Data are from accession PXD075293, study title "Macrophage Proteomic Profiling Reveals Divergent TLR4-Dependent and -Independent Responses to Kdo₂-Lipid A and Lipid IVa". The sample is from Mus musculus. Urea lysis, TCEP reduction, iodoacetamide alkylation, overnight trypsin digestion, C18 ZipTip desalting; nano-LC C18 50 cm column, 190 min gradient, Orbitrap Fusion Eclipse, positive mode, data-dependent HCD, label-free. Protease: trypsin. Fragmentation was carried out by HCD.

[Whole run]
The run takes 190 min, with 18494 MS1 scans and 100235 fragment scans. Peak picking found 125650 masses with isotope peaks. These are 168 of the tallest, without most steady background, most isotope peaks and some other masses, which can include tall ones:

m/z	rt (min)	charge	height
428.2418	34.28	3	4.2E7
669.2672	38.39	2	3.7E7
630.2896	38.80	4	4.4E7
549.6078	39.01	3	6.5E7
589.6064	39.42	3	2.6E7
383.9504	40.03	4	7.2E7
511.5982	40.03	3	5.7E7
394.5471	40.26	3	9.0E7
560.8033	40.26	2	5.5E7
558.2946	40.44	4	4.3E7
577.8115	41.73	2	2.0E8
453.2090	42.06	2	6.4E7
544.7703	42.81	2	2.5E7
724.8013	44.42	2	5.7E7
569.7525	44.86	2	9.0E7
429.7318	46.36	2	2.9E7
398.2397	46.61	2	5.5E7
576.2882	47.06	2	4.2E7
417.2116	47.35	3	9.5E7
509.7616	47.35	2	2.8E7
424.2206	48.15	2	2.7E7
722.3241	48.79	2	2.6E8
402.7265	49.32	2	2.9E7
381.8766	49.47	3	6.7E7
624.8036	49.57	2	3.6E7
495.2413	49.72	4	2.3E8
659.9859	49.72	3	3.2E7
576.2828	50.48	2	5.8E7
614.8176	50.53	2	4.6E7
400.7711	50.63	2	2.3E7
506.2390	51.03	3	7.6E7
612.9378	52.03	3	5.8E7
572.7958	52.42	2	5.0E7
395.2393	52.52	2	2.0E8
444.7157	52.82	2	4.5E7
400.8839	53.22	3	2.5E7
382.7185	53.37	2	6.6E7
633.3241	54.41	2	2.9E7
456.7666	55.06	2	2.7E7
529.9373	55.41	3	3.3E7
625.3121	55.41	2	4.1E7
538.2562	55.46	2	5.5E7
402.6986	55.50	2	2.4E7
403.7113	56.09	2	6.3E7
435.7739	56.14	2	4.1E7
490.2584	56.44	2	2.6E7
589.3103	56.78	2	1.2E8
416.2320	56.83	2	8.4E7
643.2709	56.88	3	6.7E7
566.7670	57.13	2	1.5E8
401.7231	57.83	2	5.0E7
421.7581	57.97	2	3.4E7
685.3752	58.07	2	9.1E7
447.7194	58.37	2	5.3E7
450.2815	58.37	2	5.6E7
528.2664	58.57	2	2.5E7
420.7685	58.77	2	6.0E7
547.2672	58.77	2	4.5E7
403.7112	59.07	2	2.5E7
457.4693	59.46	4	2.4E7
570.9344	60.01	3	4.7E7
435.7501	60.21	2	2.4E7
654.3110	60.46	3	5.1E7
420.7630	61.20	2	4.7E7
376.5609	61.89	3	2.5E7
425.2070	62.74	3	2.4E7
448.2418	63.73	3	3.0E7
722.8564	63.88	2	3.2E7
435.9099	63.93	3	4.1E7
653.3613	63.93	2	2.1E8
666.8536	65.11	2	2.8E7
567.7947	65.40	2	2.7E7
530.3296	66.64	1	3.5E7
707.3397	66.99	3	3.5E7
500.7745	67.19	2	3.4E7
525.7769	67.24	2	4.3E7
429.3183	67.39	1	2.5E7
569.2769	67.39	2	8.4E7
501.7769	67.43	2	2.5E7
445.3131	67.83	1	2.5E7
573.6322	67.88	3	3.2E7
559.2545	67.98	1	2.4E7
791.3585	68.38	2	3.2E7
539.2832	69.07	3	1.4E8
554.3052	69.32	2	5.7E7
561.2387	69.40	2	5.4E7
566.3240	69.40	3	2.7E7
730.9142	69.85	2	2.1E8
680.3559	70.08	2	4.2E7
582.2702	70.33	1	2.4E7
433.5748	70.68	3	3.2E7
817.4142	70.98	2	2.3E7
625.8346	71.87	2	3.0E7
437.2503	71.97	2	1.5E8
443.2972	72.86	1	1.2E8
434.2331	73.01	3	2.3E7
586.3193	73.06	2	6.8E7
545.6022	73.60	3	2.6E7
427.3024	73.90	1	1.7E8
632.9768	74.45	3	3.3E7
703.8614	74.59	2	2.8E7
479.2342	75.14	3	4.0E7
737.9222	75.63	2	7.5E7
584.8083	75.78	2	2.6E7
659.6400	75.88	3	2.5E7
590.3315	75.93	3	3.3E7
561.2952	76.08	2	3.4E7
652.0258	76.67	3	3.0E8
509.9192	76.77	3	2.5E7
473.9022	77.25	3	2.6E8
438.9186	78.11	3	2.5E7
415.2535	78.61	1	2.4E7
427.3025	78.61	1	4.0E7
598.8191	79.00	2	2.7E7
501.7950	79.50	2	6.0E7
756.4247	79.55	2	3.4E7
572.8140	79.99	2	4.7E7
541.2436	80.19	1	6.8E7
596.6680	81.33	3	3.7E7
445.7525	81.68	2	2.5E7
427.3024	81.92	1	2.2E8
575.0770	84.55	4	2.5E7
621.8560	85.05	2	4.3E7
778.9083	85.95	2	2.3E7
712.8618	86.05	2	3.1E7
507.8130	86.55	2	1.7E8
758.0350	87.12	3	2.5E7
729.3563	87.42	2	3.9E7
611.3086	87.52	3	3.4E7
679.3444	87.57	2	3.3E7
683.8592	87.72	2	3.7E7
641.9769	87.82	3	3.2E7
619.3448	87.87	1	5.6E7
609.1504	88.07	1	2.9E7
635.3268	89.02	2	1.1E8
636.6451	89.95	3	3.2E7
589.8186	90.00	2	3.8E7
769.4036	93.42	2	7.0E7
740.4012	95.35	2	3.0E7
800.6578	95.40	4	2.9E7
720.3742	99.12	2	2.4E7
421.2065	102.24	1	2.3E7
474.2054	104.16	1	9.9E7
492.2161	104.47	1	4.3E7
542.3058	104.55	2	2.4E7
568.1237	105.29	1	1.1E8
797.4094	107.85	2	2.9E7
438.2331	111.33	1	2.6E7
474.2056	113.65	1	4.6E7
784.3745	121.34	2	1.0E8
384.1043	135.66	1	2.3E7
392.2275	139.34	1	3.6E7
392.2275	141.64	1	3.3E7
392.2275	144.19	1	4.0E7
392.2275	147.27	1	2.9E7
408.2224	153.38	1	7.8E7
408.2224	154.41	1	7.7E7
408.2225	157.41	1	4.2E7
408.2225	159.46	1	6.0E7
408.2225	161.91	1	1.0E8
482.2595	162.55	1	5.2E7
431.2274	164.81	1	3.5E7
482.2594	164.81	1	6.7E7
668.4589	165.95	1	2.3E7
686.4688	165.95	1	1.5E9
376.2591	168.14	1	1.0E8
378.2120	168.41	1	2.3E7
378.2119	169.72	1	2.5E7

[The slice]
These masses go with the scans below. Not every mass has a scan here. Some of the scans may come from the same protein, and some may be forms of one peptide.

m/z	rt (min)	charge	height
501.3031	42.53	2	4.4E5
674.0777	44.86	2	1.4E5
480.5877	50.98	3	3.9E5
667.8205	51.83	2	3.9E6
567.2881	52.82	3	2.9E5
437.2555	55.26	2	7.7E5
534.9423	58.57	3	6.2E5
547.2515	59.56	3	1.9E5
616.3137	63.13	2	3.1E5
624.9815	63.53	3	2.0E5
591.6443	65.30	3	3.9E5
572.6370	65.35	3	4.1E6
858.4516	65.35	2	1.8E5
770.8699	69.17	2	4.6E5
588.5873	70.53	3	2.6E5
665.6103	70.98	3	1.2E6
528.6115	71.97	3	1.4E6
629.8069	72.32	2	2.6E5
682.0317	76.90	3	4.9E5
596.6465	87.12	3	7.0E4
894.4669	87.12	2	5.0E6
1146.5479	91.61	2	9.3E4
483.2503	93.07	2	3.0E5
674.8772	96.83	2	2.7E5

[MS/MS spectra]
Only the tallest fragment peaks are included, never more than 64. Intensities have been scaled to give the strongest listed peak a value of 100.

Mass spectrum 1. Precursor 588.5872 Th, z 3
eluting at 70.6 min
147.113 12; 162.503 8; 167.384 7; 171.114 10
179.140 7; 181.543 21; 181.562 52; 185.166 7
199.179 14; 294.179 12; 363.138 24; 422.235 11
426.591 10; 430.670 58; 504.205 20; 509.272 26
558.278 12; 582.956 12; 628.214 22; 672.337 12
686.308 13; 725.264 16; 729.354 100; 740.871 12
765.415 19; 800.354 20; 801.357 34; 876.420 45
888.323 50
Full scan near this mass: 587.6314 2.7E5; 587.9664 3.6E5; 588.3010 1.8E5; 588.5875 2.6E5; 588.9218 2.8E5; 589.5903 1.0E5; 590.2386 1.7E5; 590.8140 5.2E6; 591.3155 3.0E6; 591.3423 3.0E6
Shortlist:
1) C[+57.0215]SNHEPYFGYSGAFK: near certain, 99%
Assigned peaks:
m/z 147.11: y1
m/z 294.18: y2
m/z 422.24: y4
m/z 509.27: y5
m/z 672.34: y6
m/z 729.35: y7
m/z 876.42: y8
m/z 628.21: b5
m/z 725.26: b6
m/z 363.14: b6 2+
m/z 888.32: b7

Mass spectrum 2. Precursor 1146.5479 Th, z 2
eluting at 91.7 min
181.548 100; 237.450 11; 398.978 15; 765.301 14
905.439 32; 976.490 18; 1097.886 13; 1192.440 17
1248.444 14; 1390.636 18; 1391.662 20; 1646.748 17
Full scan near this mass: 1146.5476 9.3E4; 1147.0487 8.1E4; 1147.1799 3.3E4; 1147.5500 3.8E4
Shortlist:
1) GLGAAEFGGAAGEVEAPGETFAQR: toss-up, 60%
Assigned peaks:
m/z 905.44: y8
m/z 976.49: y9
m/z 1390.64: y13
m/z 1646.75: y17

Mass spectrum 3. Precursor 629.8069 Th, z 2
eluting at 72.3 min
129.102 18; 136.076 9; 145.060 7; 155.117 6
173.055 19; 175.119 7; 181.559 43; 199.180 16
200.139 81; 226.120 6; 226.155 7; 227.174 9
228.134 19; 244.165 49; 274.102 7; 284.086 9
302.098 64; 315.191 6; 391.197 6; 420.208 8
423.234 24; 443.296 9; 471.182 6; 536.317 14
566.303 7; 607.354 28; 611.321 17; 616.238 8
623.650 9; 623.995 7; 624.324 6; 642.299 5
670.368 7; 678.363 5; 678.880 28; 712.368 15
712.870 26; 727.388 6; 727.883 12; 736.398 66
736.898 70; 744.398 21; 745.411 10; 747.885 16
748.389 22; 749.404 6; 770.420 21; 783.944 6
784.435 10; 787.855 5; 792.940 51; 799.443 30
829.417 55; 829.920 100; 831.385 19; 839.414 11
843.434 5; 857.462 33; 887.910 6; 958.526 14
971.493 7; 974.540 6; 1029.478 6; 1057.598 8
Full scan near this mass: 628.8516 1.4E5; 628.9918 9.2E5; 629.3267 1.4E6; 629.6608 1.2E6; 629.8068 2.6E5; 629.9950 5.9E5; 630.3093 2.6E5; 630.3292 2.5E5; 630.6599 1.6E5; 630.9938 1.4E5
Shortlist:
1) EGTNSYAITFR: very likely, 90%
Assigned peaks:
m/z 175.12: y1
m/z 423.23: y3
m/z 536.32: y4
m/z 607.35: y5
m/z 770.42: y6
m/z 857.46: y7
m/z 971.49: y8
m/z 471.18: b5-H2O
m/z 136.08: Y immonium

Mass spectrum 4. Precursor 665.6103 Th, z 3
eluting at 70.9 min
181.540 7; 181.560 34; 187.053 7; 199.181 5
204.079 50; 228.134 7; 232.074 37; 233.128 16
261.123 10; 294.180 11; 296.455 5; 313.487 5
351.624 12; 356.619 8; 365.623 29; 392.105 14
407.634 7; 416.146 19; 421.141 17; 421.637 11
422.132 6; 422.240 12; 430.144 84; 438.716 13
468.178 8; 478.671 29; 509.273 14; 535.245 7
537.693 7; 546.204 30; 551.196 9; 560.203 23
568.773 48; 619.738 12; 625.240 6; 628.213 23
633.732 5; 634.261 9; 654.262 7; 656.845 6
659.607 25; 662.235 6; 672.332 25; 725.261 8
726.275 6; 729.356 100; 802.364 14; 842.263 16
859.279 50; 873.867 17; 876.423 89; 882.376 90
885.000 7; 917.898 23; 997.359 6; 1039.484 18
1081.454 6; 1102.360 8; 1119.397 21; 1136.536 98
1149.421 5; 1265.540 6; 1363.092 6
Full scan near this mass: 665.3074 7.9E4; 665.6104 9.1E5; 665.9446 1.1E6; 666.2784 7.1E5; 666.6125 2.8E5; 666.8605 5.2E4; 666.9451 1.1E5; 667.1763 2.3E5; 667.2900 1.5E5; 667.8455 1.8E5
Relative to scan 1, this peptide measures about 231.07 Da heavier. The peaks in common include scan 1's y2, y4, y5, y6, y7 and y8. Moved by the same mass, divided by the ion's charge: that scan's b5 to 859.28 (b7 here), b6 2+ to 478.67 (b8 2+ here), b7 to 1119.40 (b9 here).
Shortlist:
1) C[+57.0215]AC[+57.0215]SNHEPYFGYSGAFK: near certain, 99%
Assigned peaks:
m/z 294.18: y2
m/z 422.24: y4
m/z 509.27: y5
m/z 672.33: y6
m/z 729.36: y7
m/z 876.42: y8
m/z 438.72: y8 2+
m/z 1039.48: y9
m/z 1136.54: y10
m/z 568.77: y10 2+
m/z 802.36: y14 2+
m/z 535.25: y14 3+
m/z 882.38: y15 2+
m/z 917.90: y16 2+
m/z 232.07: b2
m/z 392.11: b3
m/z 365.62: b6 2+
m/z 859.28: b7
m/z 430.14: b7 2+
m/z 478.67: b8 2+
m/z 1119.40: b9
m/z 560.20: b9 2+
m/z 633.73: b10 2+
m/z 873.87: y15-NH3 2+
m/z 356.62: b6-H2O 2+
m/z 842.26: b7-NH3
m/z 421.14: b7-H2O 2+
m/z 1102.36: b9-NH3
m/z 551.20: b9-H2O 2+
m/z 204.08: a2
m/z 659.61: parent-H2O 3+
m/z 233.13: internal-PY-CO
m/z 261.12: internal-PY

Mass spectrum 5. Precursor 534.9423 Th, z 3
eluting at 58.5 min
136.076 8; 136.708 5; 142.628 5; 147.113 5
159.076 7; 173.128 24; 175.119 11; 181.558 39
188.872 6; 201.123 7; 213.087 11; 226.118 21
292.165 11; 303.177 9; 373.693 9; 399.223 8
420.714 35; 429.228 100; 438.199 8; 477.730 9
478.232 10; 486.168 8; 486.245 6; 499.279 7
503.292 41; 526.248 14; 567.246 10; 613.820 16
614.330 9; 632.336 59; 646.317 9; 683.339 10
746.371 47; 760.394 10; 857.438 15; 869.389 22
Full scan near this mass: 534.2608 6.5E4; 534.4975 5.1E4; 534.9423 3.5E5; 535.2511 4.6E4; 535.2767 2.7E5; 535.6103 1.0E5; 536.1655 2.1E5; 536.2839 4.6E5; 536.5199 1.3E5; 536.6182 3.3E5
Shortlist:
1) YKELPDPQESIQR: near certain, 99%
Assigned peaks:
m/z 175.12: y1
m/z 303.18: y2
m/z 503.29: y4
m/z 632.34: y5
m/z 760.39: y6
m/z 429.23: y7 2+
m/z 292.17: b2
m/z 746.37: b6
m/z 373.69: b6 2+
m/z 486.25: b8 2+
m/z 420.71: y7-NH3 2+
m/z 478.23: y8-NH3 2+
m/z 477.73: b8-NH3 2+
m/z 173.13: internal-SI-CO
m/z 201.12: internal-SI
m/z 213.09: internal-PD
m/z 226.12: internal-PQ
m/z 438.20: internal-PDPQ
m/z 683.34: internal-PQESIQ
m/z 136.08: Y immonium

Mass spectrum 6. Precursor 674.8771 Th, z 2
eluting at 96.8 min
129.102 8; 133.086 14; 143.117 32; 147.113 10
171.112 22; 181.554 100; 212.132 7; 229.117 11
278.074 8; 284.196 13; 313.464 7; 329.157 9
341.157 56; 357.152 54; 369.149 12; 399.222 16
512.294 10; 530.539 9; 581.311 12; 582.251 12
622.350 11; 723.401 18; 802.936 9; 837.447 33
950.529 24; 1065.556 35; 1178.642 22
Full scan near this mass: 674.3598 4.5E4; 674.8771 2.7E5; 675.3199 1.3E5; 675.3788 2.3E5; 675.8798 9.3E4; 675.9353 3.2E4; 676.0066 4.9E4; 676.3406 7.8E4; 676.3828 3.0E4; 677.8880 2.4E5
Shortlist:
1) GILDLNTYNVVK: near certain, 99%
Assigned peaks:
m/z 147.11: y1
m/z 622.35: y5
m/z 723.40: y6
m/z 837.45: y7
m/z 950.53: y8
m/z 1065.56: y9
m/z 1178.64: y10
m/z 171.11: b2
m/z 284.20: b3
m/z 399.22: b4
m/z 129.10: y1-H2O
m/z 581.31: y10-NH3 2+
m/z 143.12: a2
m/z 229.12: internal-LD

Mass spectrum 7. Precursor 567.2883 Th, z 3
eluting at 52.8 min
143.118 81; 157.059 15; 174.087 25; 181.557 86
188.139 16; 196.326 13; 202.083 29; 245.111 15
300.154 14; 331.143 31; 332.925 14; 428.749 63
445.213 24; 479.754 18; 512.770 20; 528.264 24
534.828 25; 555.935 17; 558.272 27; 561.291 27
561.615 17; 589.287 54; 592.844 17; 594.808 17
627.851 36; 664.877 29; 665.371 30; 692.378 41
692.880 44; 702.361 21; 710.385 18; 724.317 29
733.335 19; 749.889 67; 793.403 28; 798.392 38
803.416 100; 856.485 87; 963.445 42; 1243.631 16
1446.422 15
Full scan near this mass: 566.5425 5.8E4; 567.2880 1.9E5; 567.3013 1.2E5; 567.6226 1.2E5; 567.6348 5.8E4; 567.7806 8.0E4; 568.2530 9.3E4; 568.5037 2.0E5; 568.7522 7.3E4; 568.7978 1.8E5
Shortlist:
1) NSDEADLVPAKEANVK: very likely, 90%
Assigned peaks:
m/z 856.49: y8
m/z 428.75: y8 2+
m/z 534.83: y10 2+
m/z 627.85: y12 2+
m/z 692.38: y13 2+
m/z 749.89: y14 2+
m/z 793.40: y15 2+
m/z 202.08: b2
m/z 174.09: a2
m/z 561.29: parent-H2O 3+
m/z 561.62: parent-NH3 3+
m/z 300.15: internal-ADL
m/z 692.88: y13 2+ 13C

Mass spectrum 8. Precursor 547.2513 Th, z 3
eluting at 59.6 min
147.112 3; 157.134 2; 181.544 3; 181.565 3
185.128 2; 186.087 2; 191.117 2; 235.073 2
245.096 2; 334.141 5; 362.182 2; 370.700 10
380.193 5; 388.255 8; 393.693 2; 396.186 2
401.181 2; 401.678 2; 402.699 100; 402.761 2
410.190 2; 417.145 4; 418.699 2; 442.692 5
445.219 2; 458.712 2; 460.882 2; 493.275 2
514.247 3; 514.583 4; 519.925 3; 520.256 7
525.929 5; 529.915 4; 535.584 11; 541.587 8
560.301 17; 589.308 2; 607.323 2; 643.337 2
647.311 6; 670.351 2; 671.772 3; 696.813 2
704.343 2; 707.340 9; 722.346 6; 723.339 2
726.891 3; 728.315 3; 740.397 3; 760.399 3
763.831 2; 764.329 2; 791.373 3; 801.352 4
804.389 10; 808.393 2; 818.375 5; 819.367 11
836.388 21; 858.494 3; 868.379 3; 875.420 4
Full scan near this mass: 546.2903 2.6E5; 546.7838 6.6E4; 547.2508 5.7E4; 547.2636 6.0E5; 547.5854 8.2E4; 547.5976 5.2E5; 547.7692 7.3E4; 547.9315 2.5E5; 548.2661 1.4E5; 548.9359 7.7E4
Shortlist: no peptide assigned

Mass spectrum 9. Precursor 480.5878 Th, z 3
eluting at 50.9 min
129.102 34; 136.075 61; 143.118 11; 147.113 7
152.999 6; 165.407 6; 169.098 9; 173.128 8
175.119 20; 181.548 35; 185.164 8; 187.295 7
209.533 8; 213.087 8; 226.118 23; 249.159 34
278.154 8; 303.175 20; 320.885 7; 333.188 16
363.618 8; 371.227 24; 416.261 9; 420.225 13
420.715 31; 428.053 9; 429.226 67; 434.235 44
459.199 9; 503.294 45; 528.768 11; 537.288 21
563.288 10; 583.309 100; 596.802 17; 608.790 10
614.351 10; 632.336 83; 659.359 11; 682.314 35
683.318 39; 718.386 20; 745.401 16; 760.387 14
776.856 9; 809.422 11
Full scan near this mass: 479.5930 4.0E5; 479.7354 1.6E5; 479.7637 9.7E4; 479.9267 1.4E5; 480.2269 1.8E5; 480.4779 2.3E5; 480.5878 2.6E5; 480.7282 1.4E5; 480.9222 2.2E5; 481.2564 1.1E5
Relative to scan 5, this peptide measures about 163.06 Da lighter. Shared peaks include that scan's y1, y2, y4, y5, y6 and y7 2+. Moved by the same mass: scan 5's b6 to 583.31 (b5 here).
Shortlist:
1) KELPDPQESIQR: near certain, 99%
Assigned peaks:
m/z 175.12: y1
m/z 303.18: y2
m/z 416.26: y3
m/z 503.29: y4
m/z 632.34: y5
m/z 760.39: y6
m/z 429.23: y7 2+
m/z 371.23: b3
m/z 583.31: b5
m/z 420.23: y7-H2O 2+
m/z 420.72: y7-NH3 2+
m/z 213.09: internal-PD
m/z 226.12: internal-PQ

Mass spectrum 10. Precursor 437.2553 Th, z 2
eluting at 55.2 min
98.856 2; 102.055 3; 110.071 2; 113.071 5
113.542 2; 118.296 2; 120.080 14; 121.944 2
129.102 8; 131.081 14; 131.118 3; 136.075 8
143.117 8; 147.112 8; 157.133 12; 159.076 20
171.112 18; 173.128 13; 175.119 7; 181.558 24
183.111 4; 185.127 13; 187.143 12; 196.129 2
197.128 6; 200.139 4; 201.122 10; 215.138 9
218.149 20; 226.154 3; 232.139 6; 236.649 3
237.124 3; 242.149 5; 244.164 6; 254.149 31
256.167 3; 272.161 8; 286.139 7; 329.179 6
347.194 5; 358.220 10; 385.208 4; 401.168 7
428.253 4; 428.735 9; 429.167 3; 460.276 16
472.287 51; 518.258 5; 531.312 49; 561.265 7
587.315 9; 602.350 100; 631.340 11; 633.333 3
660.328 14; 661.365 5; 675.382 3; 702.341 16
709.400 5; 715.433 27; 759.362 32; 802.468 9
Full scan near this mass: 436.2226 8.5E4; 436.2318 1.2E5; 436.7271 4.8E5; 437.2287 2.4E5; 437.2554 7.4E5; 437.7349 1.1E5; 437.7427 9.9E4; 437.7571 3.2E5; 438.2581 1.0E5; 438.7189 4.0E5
Shortlist:
1) ASIAALEAK: near certain, 99%
Assigned peaks:
m/z 147.11: y1
m/z 218.15: y2
m/z 347.19: y3
m/z 460.28: y4
m/z 531.31: y5
m/z 602.35: y6
m/z 715.43: y7
m/z 358.22: y7 2+
m/z 802.47: y8
m/z 159.08: b2
m/z 272.16: b3
m/z 129.10: y1-H2O
m/z 200.14: y2-H2O
m/z 201.12: y2-NH3
m/z 329.18: y3-H2O
m/z 254.15: b3-H2O
m/z 131.08: a2
m/z 244.16: a3
m/z 428.25: parent-H2O 2+
m/z 157.13: internal-IA-CO
m/z 185.13: internal-IA
m/z 256.17: internal-IAA
m/z 385.21: internal-AALE
m/z 102.06: E immonium

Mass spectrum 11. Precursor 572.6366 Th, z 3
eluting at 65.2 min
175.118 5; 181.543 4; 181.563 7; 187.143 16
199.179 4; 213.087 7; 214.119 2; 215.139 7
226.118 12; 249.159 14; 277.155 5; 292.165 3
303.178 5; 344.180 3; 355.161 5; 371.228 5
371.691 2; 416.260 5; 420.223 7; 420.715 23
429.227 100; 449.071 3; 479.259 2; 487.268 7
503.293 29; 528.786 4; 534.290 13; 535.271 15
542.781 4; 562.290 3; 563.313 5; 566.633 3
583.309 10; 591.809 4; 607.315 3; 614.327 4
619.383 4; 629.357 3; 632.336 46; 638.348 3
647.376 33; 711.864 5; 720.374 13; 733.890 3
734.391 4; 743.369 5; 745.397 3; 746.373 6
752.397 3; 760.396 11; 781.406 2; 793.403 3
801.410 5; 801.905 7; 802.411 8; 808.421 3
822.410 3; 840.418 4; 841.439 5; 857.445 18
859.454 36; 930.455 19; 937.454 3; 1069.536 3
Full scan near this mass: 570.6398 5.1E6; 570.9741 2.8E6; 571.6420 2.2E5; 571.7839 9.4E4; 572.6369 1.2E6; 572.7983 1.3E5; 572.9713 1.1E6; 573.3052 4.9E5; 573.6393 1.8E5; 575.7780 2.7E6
Compared with scan 5, this peptide measures about 113.08 Da heavier. Shared peaks include scan 5's y1, y2, y4, y5, y6 and y7 2+. Shifted by that mass, divided by the ion's charge: that scan's b6 to 859.45 (b7 here), b8 2+ to 542.78 (b9 2+ here).
Shortlist:
1) LYKELPDPQESIQR: near certain, 99%
Assigned peaks:
m/z 175.12: y1
m/z 303.18: y2
m/z 416.26: y3
m/z 503.29: y4
m/z 632.34: y5
m/z 760.40: y6
m/z 857.45: y7
m/z 429.23: y7 2+
m/z 1069.54: y9
m/z 535.27: y9 2+
m/z 591.81: y10 2+
m/z 720.37: y12 2+
m/z 801.91: y13 2+
m/z 277.16: b2
m/z 534.29: b4
m/z 647.38: b5
m/z 859.45: b7
m/z 542.78: b9 2+
m/z 607.32: b10 2+
m/z 614.33: y5-H2O
m/z 743.37: y6-NH3
m/z 371.69: y6-H2O 2+
m/z 840.42: y7-NH3
m/z 420.22: y7-H2O 2+
m/z 420.72: y7-NH3 2+
m/z 711.86: y12-NH3 2+
m/z 793.40: y13-NH3 2+
m/z 629.36: b5-H2O
m/z 841.44: b7-H2O
m/z 249.16: a2
m/z 619.38: a5
m/z 566.63: parent-H2O 3+
m/z 213.09: internal-PD
m/z 226.12: internal-PQ
m/z 292.17: internal-YK
m/z 355.16: internal-PQE
m/z 371.23: internal-KEL
m/z 802.41: y13 2+ 13C

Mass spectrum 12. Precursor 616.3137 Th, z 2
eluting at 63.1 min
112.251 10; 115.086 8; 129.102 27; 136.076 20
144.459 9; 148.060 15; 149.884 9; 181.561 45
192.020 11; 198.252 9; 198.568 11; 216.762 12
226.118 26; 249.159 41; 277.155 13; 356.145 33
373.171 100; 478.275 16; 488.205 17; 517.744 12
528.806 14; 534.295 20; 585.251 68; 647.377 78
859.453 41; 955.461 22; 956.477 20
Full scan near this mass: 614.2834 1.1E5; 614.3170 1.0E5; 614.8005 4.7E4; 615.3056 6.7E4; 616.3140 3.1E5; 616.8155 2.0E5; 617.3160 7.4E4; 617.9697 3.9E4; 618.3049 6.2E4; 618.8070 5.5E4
Relative to scan 11, the neutral mass is about 484.28 Da lighter. The peaks in common include scan 11's b2, b4, b5 and b7. Shifted by that mass: that scan's y5 to 148.06 (y1 here), y7 to 373.17 (y3 here), y9 to 585.25 (y5 here).
Shortlist:
1) LYKELPDPQE: near certain, 99%
Assigned peaks:
m/z 148.06: y1
m/z 373.17: y3
m/z 488.21: y4
m/z 585.25: y5
m/z 955.46: y8
m/z 277.16: b2
m/z 534.30: b4
m/z 647.38: b5
m/z 859.45: b7
m/z 356.15: y3-NH3
m/z 249.16: a2
m/z 226.12: internal-PQ
m/z 136.08: Y immonium

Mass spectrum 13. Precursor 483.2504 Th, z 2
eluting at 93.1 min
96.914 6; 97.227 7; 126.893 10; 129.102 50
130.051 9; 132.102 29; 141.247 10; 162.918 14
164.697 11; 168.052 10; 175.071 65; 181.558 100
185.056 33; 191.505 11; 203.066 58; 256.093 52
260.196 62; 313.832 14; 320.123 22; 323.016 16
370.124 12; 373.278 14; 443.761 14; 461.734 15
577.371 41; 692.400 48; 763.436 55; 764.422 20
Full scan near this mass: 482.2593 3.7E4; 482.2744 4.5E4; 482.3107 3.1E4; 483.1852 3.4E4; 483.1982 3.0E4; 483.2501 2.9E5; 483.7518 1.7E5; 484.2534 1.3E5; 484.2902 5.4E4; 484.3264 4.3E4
Shortlist:
1) DSADGFLKI: near certain, 99%
Assigned peaks:
m/z 132.10: y1
m/z 260.20: y2
m/z 373.28: y3
m/z 577.37: y5
m/z 692.40: y6
m/z 763.44: y7
m/z 203.07: b2
m/z 185.06: b2-H2O
m/z 256.09: b3-H2O
m/z 175.07: a2
m/z 320.12: internal-DGF

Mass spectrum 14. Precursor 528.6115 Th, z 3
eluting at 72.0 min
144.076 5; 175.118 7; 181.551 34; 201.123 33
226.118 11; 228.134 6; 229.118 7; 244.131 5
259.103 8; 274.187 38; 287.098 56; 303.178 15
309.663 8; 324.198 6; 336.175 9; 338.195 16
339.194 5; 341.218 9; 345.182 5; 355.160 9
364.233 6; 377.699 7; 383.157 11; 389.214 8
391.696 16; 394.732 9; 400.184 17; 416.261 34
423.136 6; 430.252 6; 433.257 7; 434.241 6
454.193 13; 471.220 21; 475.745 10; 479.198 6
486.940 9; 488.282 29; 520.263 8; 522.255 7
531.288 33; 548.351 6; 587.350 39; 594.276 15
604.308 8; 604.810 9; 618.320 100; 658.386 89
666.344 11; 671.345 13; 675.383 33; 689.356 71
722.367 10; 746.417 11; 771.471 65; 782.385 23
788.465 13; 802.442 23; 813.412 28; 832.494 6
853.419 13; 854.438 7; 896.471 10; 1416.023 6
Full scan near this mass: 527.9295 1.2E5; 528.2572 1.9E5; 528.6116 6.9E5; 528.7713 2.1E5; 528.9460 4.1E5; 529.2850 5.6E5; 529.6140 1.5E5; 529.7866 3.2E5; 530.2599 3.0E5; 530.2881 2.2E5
Shortlist: not identified

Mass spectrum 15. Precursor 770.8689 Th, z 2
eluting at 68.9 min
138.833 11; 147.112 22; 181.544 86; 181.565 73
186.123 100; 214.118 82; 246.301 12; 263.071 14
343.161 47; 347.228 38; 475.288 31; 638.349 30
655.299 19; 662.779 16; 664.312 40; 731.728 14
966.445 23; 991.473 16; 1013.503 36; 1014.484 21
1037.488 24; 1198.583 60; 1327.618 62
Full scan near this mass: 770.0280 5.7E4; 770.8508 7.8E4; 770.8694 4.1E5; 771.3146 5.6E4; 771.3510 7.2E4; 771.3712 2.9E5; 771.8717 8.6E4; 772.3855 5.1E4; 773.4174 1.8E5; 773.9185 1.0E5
Shortlist:
1) NVEGQDM[+15.9949]LYQSLK: near certain, 99%
Assigned peaks:
m/z 147.11: y1
m/z 347.23: y3
m/z 475.29: y4
m/z 638.35: y5
m/z 1013.50: y8
m/z 1198.58: y10
m/z 1327.62: y11
m/z 664.31: y11 2+
m/z 214.12: b2
m/z 343.16: b3
m/z 186.12: a2
m/z 263.07: internal-DM[+15.9949]

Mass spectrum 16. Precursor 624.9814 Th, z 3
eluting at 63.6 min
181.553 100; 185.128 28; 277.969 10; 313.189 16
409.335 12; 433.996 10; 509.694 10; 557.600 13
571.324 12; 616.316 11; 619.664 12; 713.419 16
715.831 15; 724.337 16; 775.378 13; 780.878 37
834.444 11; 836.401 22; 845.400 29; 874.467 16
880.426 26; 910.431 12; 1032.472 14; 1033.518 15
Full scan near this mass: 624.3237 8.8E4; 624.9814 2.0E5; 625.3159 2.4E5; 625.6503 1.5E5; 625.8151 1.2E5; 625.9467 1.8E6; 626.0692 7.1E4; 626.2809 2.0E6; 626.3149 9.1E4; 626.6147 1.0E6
Shortlist:
1) IAQLEEQLDNETK[+57.0215]ER: long shot, 10%
2) IAQLEEQLDNE[+57.0215]TKER: long shot, 5%
3) IAQLEEQLDNETKE[+57.0215]R: long shot, 5%
4) IAQLEE[+57.0215]QLDNETKER: long shot, 5%
Too few site-determining ions to place the modification firmly.
Assigned peaks (first sequence):
m/z 724.34: y11 2+
m/z 780.88: y12 2+
m/z 880.43: y14 2+
m/z 185.13: b2
m/z 313.19: b3
m/z 836.40: y13-NH3 2+

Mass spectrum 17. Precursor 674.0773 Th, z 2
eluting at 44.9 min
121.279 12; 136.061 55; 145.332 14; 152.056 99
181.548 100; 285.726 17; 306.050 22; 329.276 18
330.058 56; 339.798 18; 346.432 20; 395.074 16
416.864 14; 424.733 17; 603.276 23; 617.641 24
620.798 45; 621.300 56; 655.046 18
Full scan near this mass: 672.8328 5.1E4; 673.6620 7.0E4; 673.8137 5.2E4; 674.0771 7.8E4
Shortlist: not identified

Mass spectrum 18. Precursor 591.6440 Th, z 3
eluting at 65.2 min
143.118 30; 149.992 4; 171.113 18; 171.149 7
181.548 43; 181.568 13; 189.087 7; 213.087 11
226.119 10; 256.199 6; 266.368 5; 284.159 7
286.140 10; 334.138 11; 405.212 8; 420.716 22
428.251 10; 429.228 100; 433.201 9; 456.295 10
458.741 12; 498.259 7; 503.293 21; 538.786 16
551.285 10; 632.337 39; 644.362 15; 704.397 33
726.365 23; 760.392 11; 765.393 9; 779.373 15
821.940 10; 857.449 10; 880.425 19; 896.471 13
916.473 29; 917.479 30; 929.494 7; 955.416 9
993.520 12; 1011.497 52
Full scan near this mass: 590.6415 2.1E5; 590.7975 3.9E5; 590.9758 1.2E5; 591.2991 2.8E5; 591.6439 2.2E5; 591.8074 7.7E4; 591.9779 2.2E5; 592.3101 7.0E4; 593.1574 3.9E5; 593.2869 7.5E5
Shortlist:
1) [+57.0215]-LYKELPDPQESIQR: long shot, 25%
2) LYK[+57.0215]ELPDPQESIQR: long shot, 5%
Too few site-determining ions to place the modification firmly.
Assigned peaks (first sequence):
m/z 503.29: y4
m/z 632.34: y5
m/z 760.39: y6
m/z 857.45: y7
m/z 429.23: y7 2+
m/z 171.11: b1
m/z 704.40: b5
m/z 916.47: b7
m/z 458.74: b7 2+
m/z 420.72: y7-NH3 2+
m/z 498.26: b8-H2O 2+
m/z 143.12: a1
m/z 213.09: internal-PD
m/z 226.12: internal-PQ
m/z 917.48: b7 13C

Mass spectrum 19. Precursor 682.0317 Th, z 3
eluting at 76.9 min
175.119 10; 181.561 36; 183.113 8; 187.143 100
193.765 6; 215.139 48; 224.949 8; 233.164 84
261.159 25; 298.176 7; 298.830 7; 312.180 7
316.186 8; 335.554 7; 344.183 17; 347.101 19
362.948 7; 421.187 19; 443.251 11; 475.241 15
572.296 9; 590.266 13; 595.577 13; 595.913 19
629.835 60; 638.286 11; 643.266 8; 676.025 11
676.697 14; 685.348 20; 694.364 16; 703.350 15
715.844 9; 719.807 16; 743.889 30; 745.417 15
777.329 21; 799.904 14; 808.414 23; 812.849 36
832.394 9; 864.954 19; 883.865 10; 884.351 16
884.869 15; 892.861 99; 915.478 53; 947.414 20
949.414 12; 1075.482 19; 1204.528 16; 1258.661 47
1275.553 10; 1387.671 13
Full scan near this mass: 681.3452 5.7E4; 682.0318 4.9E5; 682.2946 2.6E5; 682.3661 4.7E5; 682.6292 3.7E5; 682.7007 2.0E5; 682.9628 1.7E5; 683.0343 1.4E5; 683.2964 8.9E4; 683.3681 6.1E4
Shortlist:
1) TITLEVEPSDTIENVK[+57.0215]AK: long shot, 25%
2) TITLEVEPSDTIE[+57.0215]NVKAK: long shot, 10%
Too few site-determining ions to place the modification firmly.
Assigned peaks (first sequence):
m/z 745.42: y6
m/z 1258.66: y11
m/z 629.84: y11 2+
m/z 743.89: y13 2+
m/z 808.41: y14 2+
m/z 864.95: y15 2+
m/z 915.48: y16 2+
m/z 215.14: b2
m/z 316.19: b3
m/z 685.35: y12-H2O 2+
m/z 799.90: y14-NH3 2+
m/z 298.18: b3-H2O
m/z 187.14: a2
m/z 676.03: parent-H2O 3+
m/z 344.18: internal-TLE
m/z 443.25: internal-TLEV

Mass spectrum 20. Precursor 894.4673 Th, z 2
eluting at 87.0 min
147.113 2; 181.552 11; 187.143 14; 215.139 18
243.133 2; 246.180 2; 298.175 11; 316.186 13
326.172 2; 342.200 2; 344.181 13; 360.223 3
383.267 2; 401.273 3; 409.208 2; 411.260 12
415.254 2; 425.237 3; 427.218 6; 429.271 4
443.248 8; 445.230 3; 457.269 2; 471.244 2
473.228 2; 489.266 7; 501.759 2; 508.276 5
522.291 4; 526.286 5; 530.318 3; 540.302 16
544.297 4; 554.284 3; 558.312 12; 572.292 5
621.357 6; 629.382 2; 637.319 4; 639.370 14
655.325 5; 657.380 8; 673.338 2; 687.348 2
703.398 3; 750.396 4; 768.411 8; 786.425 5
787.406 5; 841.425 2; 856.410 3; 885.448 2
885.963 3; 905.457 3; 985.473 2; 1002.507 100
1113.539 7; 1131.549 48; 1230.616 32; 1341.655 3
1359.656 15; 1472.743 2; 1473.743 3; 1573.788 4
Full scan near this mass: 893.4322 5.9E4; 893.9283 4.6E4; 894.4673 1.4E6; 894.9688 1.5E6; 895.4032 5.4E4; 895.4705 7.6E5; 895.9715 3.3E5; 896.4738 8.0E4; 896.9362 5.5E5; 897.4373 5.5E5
Shortlist:
1) TITLEVEPSDTIENVK: near certain, 99%
Assigned peaks:
m/z 147.11: y1
m/z 246.18: y2
m/z 360.22: y3
m/z 489.27: y4
m/z 703.40: y6
m/z 905.46: y8
m/z 1002.51: y9
m/z 501.76: y9 2+
m/z 1131.55: y10
m/z 1230.62: y11
m/z 1359.66: y12
m/z 1472.74: y13
m/z 1573.79: y14
m/z 787.41: y14 2+
m/z 215.14: b2
m/z 316.19: b3
m/z 429.27: b4
m/z 558.31: b5
m/z 657.38: b6
m/z 786.43: b7
m/z 985.47: y9-NH3
m/z 1113.54: y10-H2O
m/z 1341.66: y12-H2O
m/z 298.18: b3-H2O
m/z 411.26: b4-H2O
m/z 540.30: b5-H2O
m/z 639.37: b6-H2O
m/z 768.41: b7-H2O
m/z 187.14: a2
m/z 401.27: a4
m/z 530.32: a5
m/z 629.38: a6
m/z 243.13: internal-LE
m/z 326.17: internal-VEP
m/z 342.20: internal-LEV
m/z 344.18: internal-TLE
m/z 443.25: internal-TLEV
m/z 471.24: internal-LEVE
m/z 1473.74: y13 13C

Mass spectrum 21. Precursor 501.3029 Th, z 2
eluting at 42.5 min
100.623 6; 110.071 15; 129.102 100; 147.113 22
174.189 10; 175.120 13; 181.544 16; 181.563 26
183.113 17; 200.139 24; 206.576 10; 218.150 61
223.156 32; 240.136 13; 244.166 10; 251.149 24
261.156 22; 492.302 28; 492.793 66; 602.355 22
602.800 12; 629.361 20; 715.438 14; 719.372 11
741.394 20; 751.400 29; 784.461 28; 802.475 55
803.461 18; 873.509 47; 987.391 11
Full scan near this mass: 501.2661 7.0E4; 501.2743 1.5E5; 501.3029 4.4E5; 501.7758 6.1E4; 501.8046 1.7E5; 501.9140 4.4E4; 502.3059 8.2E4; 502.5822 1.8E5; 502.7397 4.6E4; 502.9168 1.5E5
Relative to scan 10, this peptide measures about 128.10 Da heavier. Shared peaks include that scan's y1, y2, y6, y7 and y8.
Shortlist:
1) KASIAALEAK: near certain, 99%
Assigned peaks:
m/z 147.11: y1
m/z 218.15: y2
m/z 602.36: y6
m/z 715.44: y7
m/z 802.48: y8
m/z 873.51: y9
m/z 200.14: b2
m/z 784.46: b8
m/z 129.10: y1-H2O
m/z 183.11: b2-NH3
m/z 492.30: parent-H2O 2+
m/z 492.79: parent-NH3 2+

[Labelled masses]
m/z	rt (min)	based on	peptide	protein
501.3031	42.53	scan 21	KASIAALEAK	Myh9
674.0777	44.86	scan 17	no label	-
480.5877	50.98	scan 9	KELPDPQESIQR	TF of Bos taurus, a contaminant
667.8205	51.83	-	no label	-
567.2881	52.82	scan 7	NSDEADLVPAKEANVK	Cbx1
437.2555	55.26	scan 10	ASIAALEAK	Myh9
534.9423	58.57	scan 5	YKELPDPQESIQR	TF of Bos taurus, a contaminant
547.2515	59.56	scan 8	no label	-
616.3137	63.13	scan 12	LYKELPDPQE	TF of Bos taurus, a contaminant
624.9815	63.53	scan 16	IAQLEEQLDNETK[+57.0215]ER (only a guess)	Myh9, if the peptide is right
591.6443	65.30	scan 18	[+57.0215]-LYKELPDPQESIQR (only a guess)	TF of Bos taurus, a contaminant, if the peptide is right
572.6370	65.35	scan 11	LYKELPDPQESIQR	TF of Bos taurus, a contaminant
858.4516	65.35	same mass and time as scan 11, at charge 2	LYKELPDPQESIQR	TF of Bos taurus, a contaminant
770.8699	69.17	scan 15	NVEGQDM[+15.9949]LYQSLK	Ap1b1 (or a close relative)
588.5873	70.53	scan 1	C[+57.0215]SNHEPYFGYSGAFK	TF of Bos taurus, a contaminant
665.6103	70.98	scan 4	C[+57.0215]AC[+57.0215]SNHEPYFGYSGAFK	TF of Bos taurus, a contaminant
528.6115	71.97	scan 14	no label	-
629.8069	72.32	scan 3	EGTNSYAITFR	Plcg2
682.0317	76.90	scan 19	TITLEVEPSDTIENVK[+57.0215]AK (only a guess)	Rps27a (or a close relative), if the peptide is right
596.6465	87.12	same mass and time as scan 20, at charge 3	TITLEVEPSDTIENVK	Rps27a (or a close relative)
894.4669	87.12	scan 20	TITLEVEPSDTIENVK	Rps27a (or a close relative)
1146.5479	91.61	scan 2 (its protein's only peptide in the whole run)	GLGAAEFGGAAGEVEAPGETFAQR (uncertain)	Polr2m, if the peptide is right (rests on one peptide)
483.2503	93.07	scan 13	DSADGFLKI	TF of Bos taurus, a contaminant
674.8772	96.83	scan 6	GILDLNTYNVVK	Plcg2

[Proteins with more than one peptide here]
- Scans 1, 4, 5, 9, 11, 12 and 13: 7 peptides of Serotransferrin (TF, Q29443, Bos taurus), a common contaminant. These scans cover residues 153-166, 200-216 and 320-328 of its 704 residues. Scan 18 may belong here too.
- Scans 3 and 6: 2 peptides of 1-phosphatidylinositol 4,5-bisphosphate phosphodiesterase gamma-2 (Plcg2, Q8CIH5). These scans cover residues 675-685 and 851-862 of its 1265 residues.
- Scans 10 and 21: 2 peptides of Myosin-9 (Myh9, Q8VDD5). These scans cover residues 1806-1815 of its 1960 residues. Scan 16 may belong here too.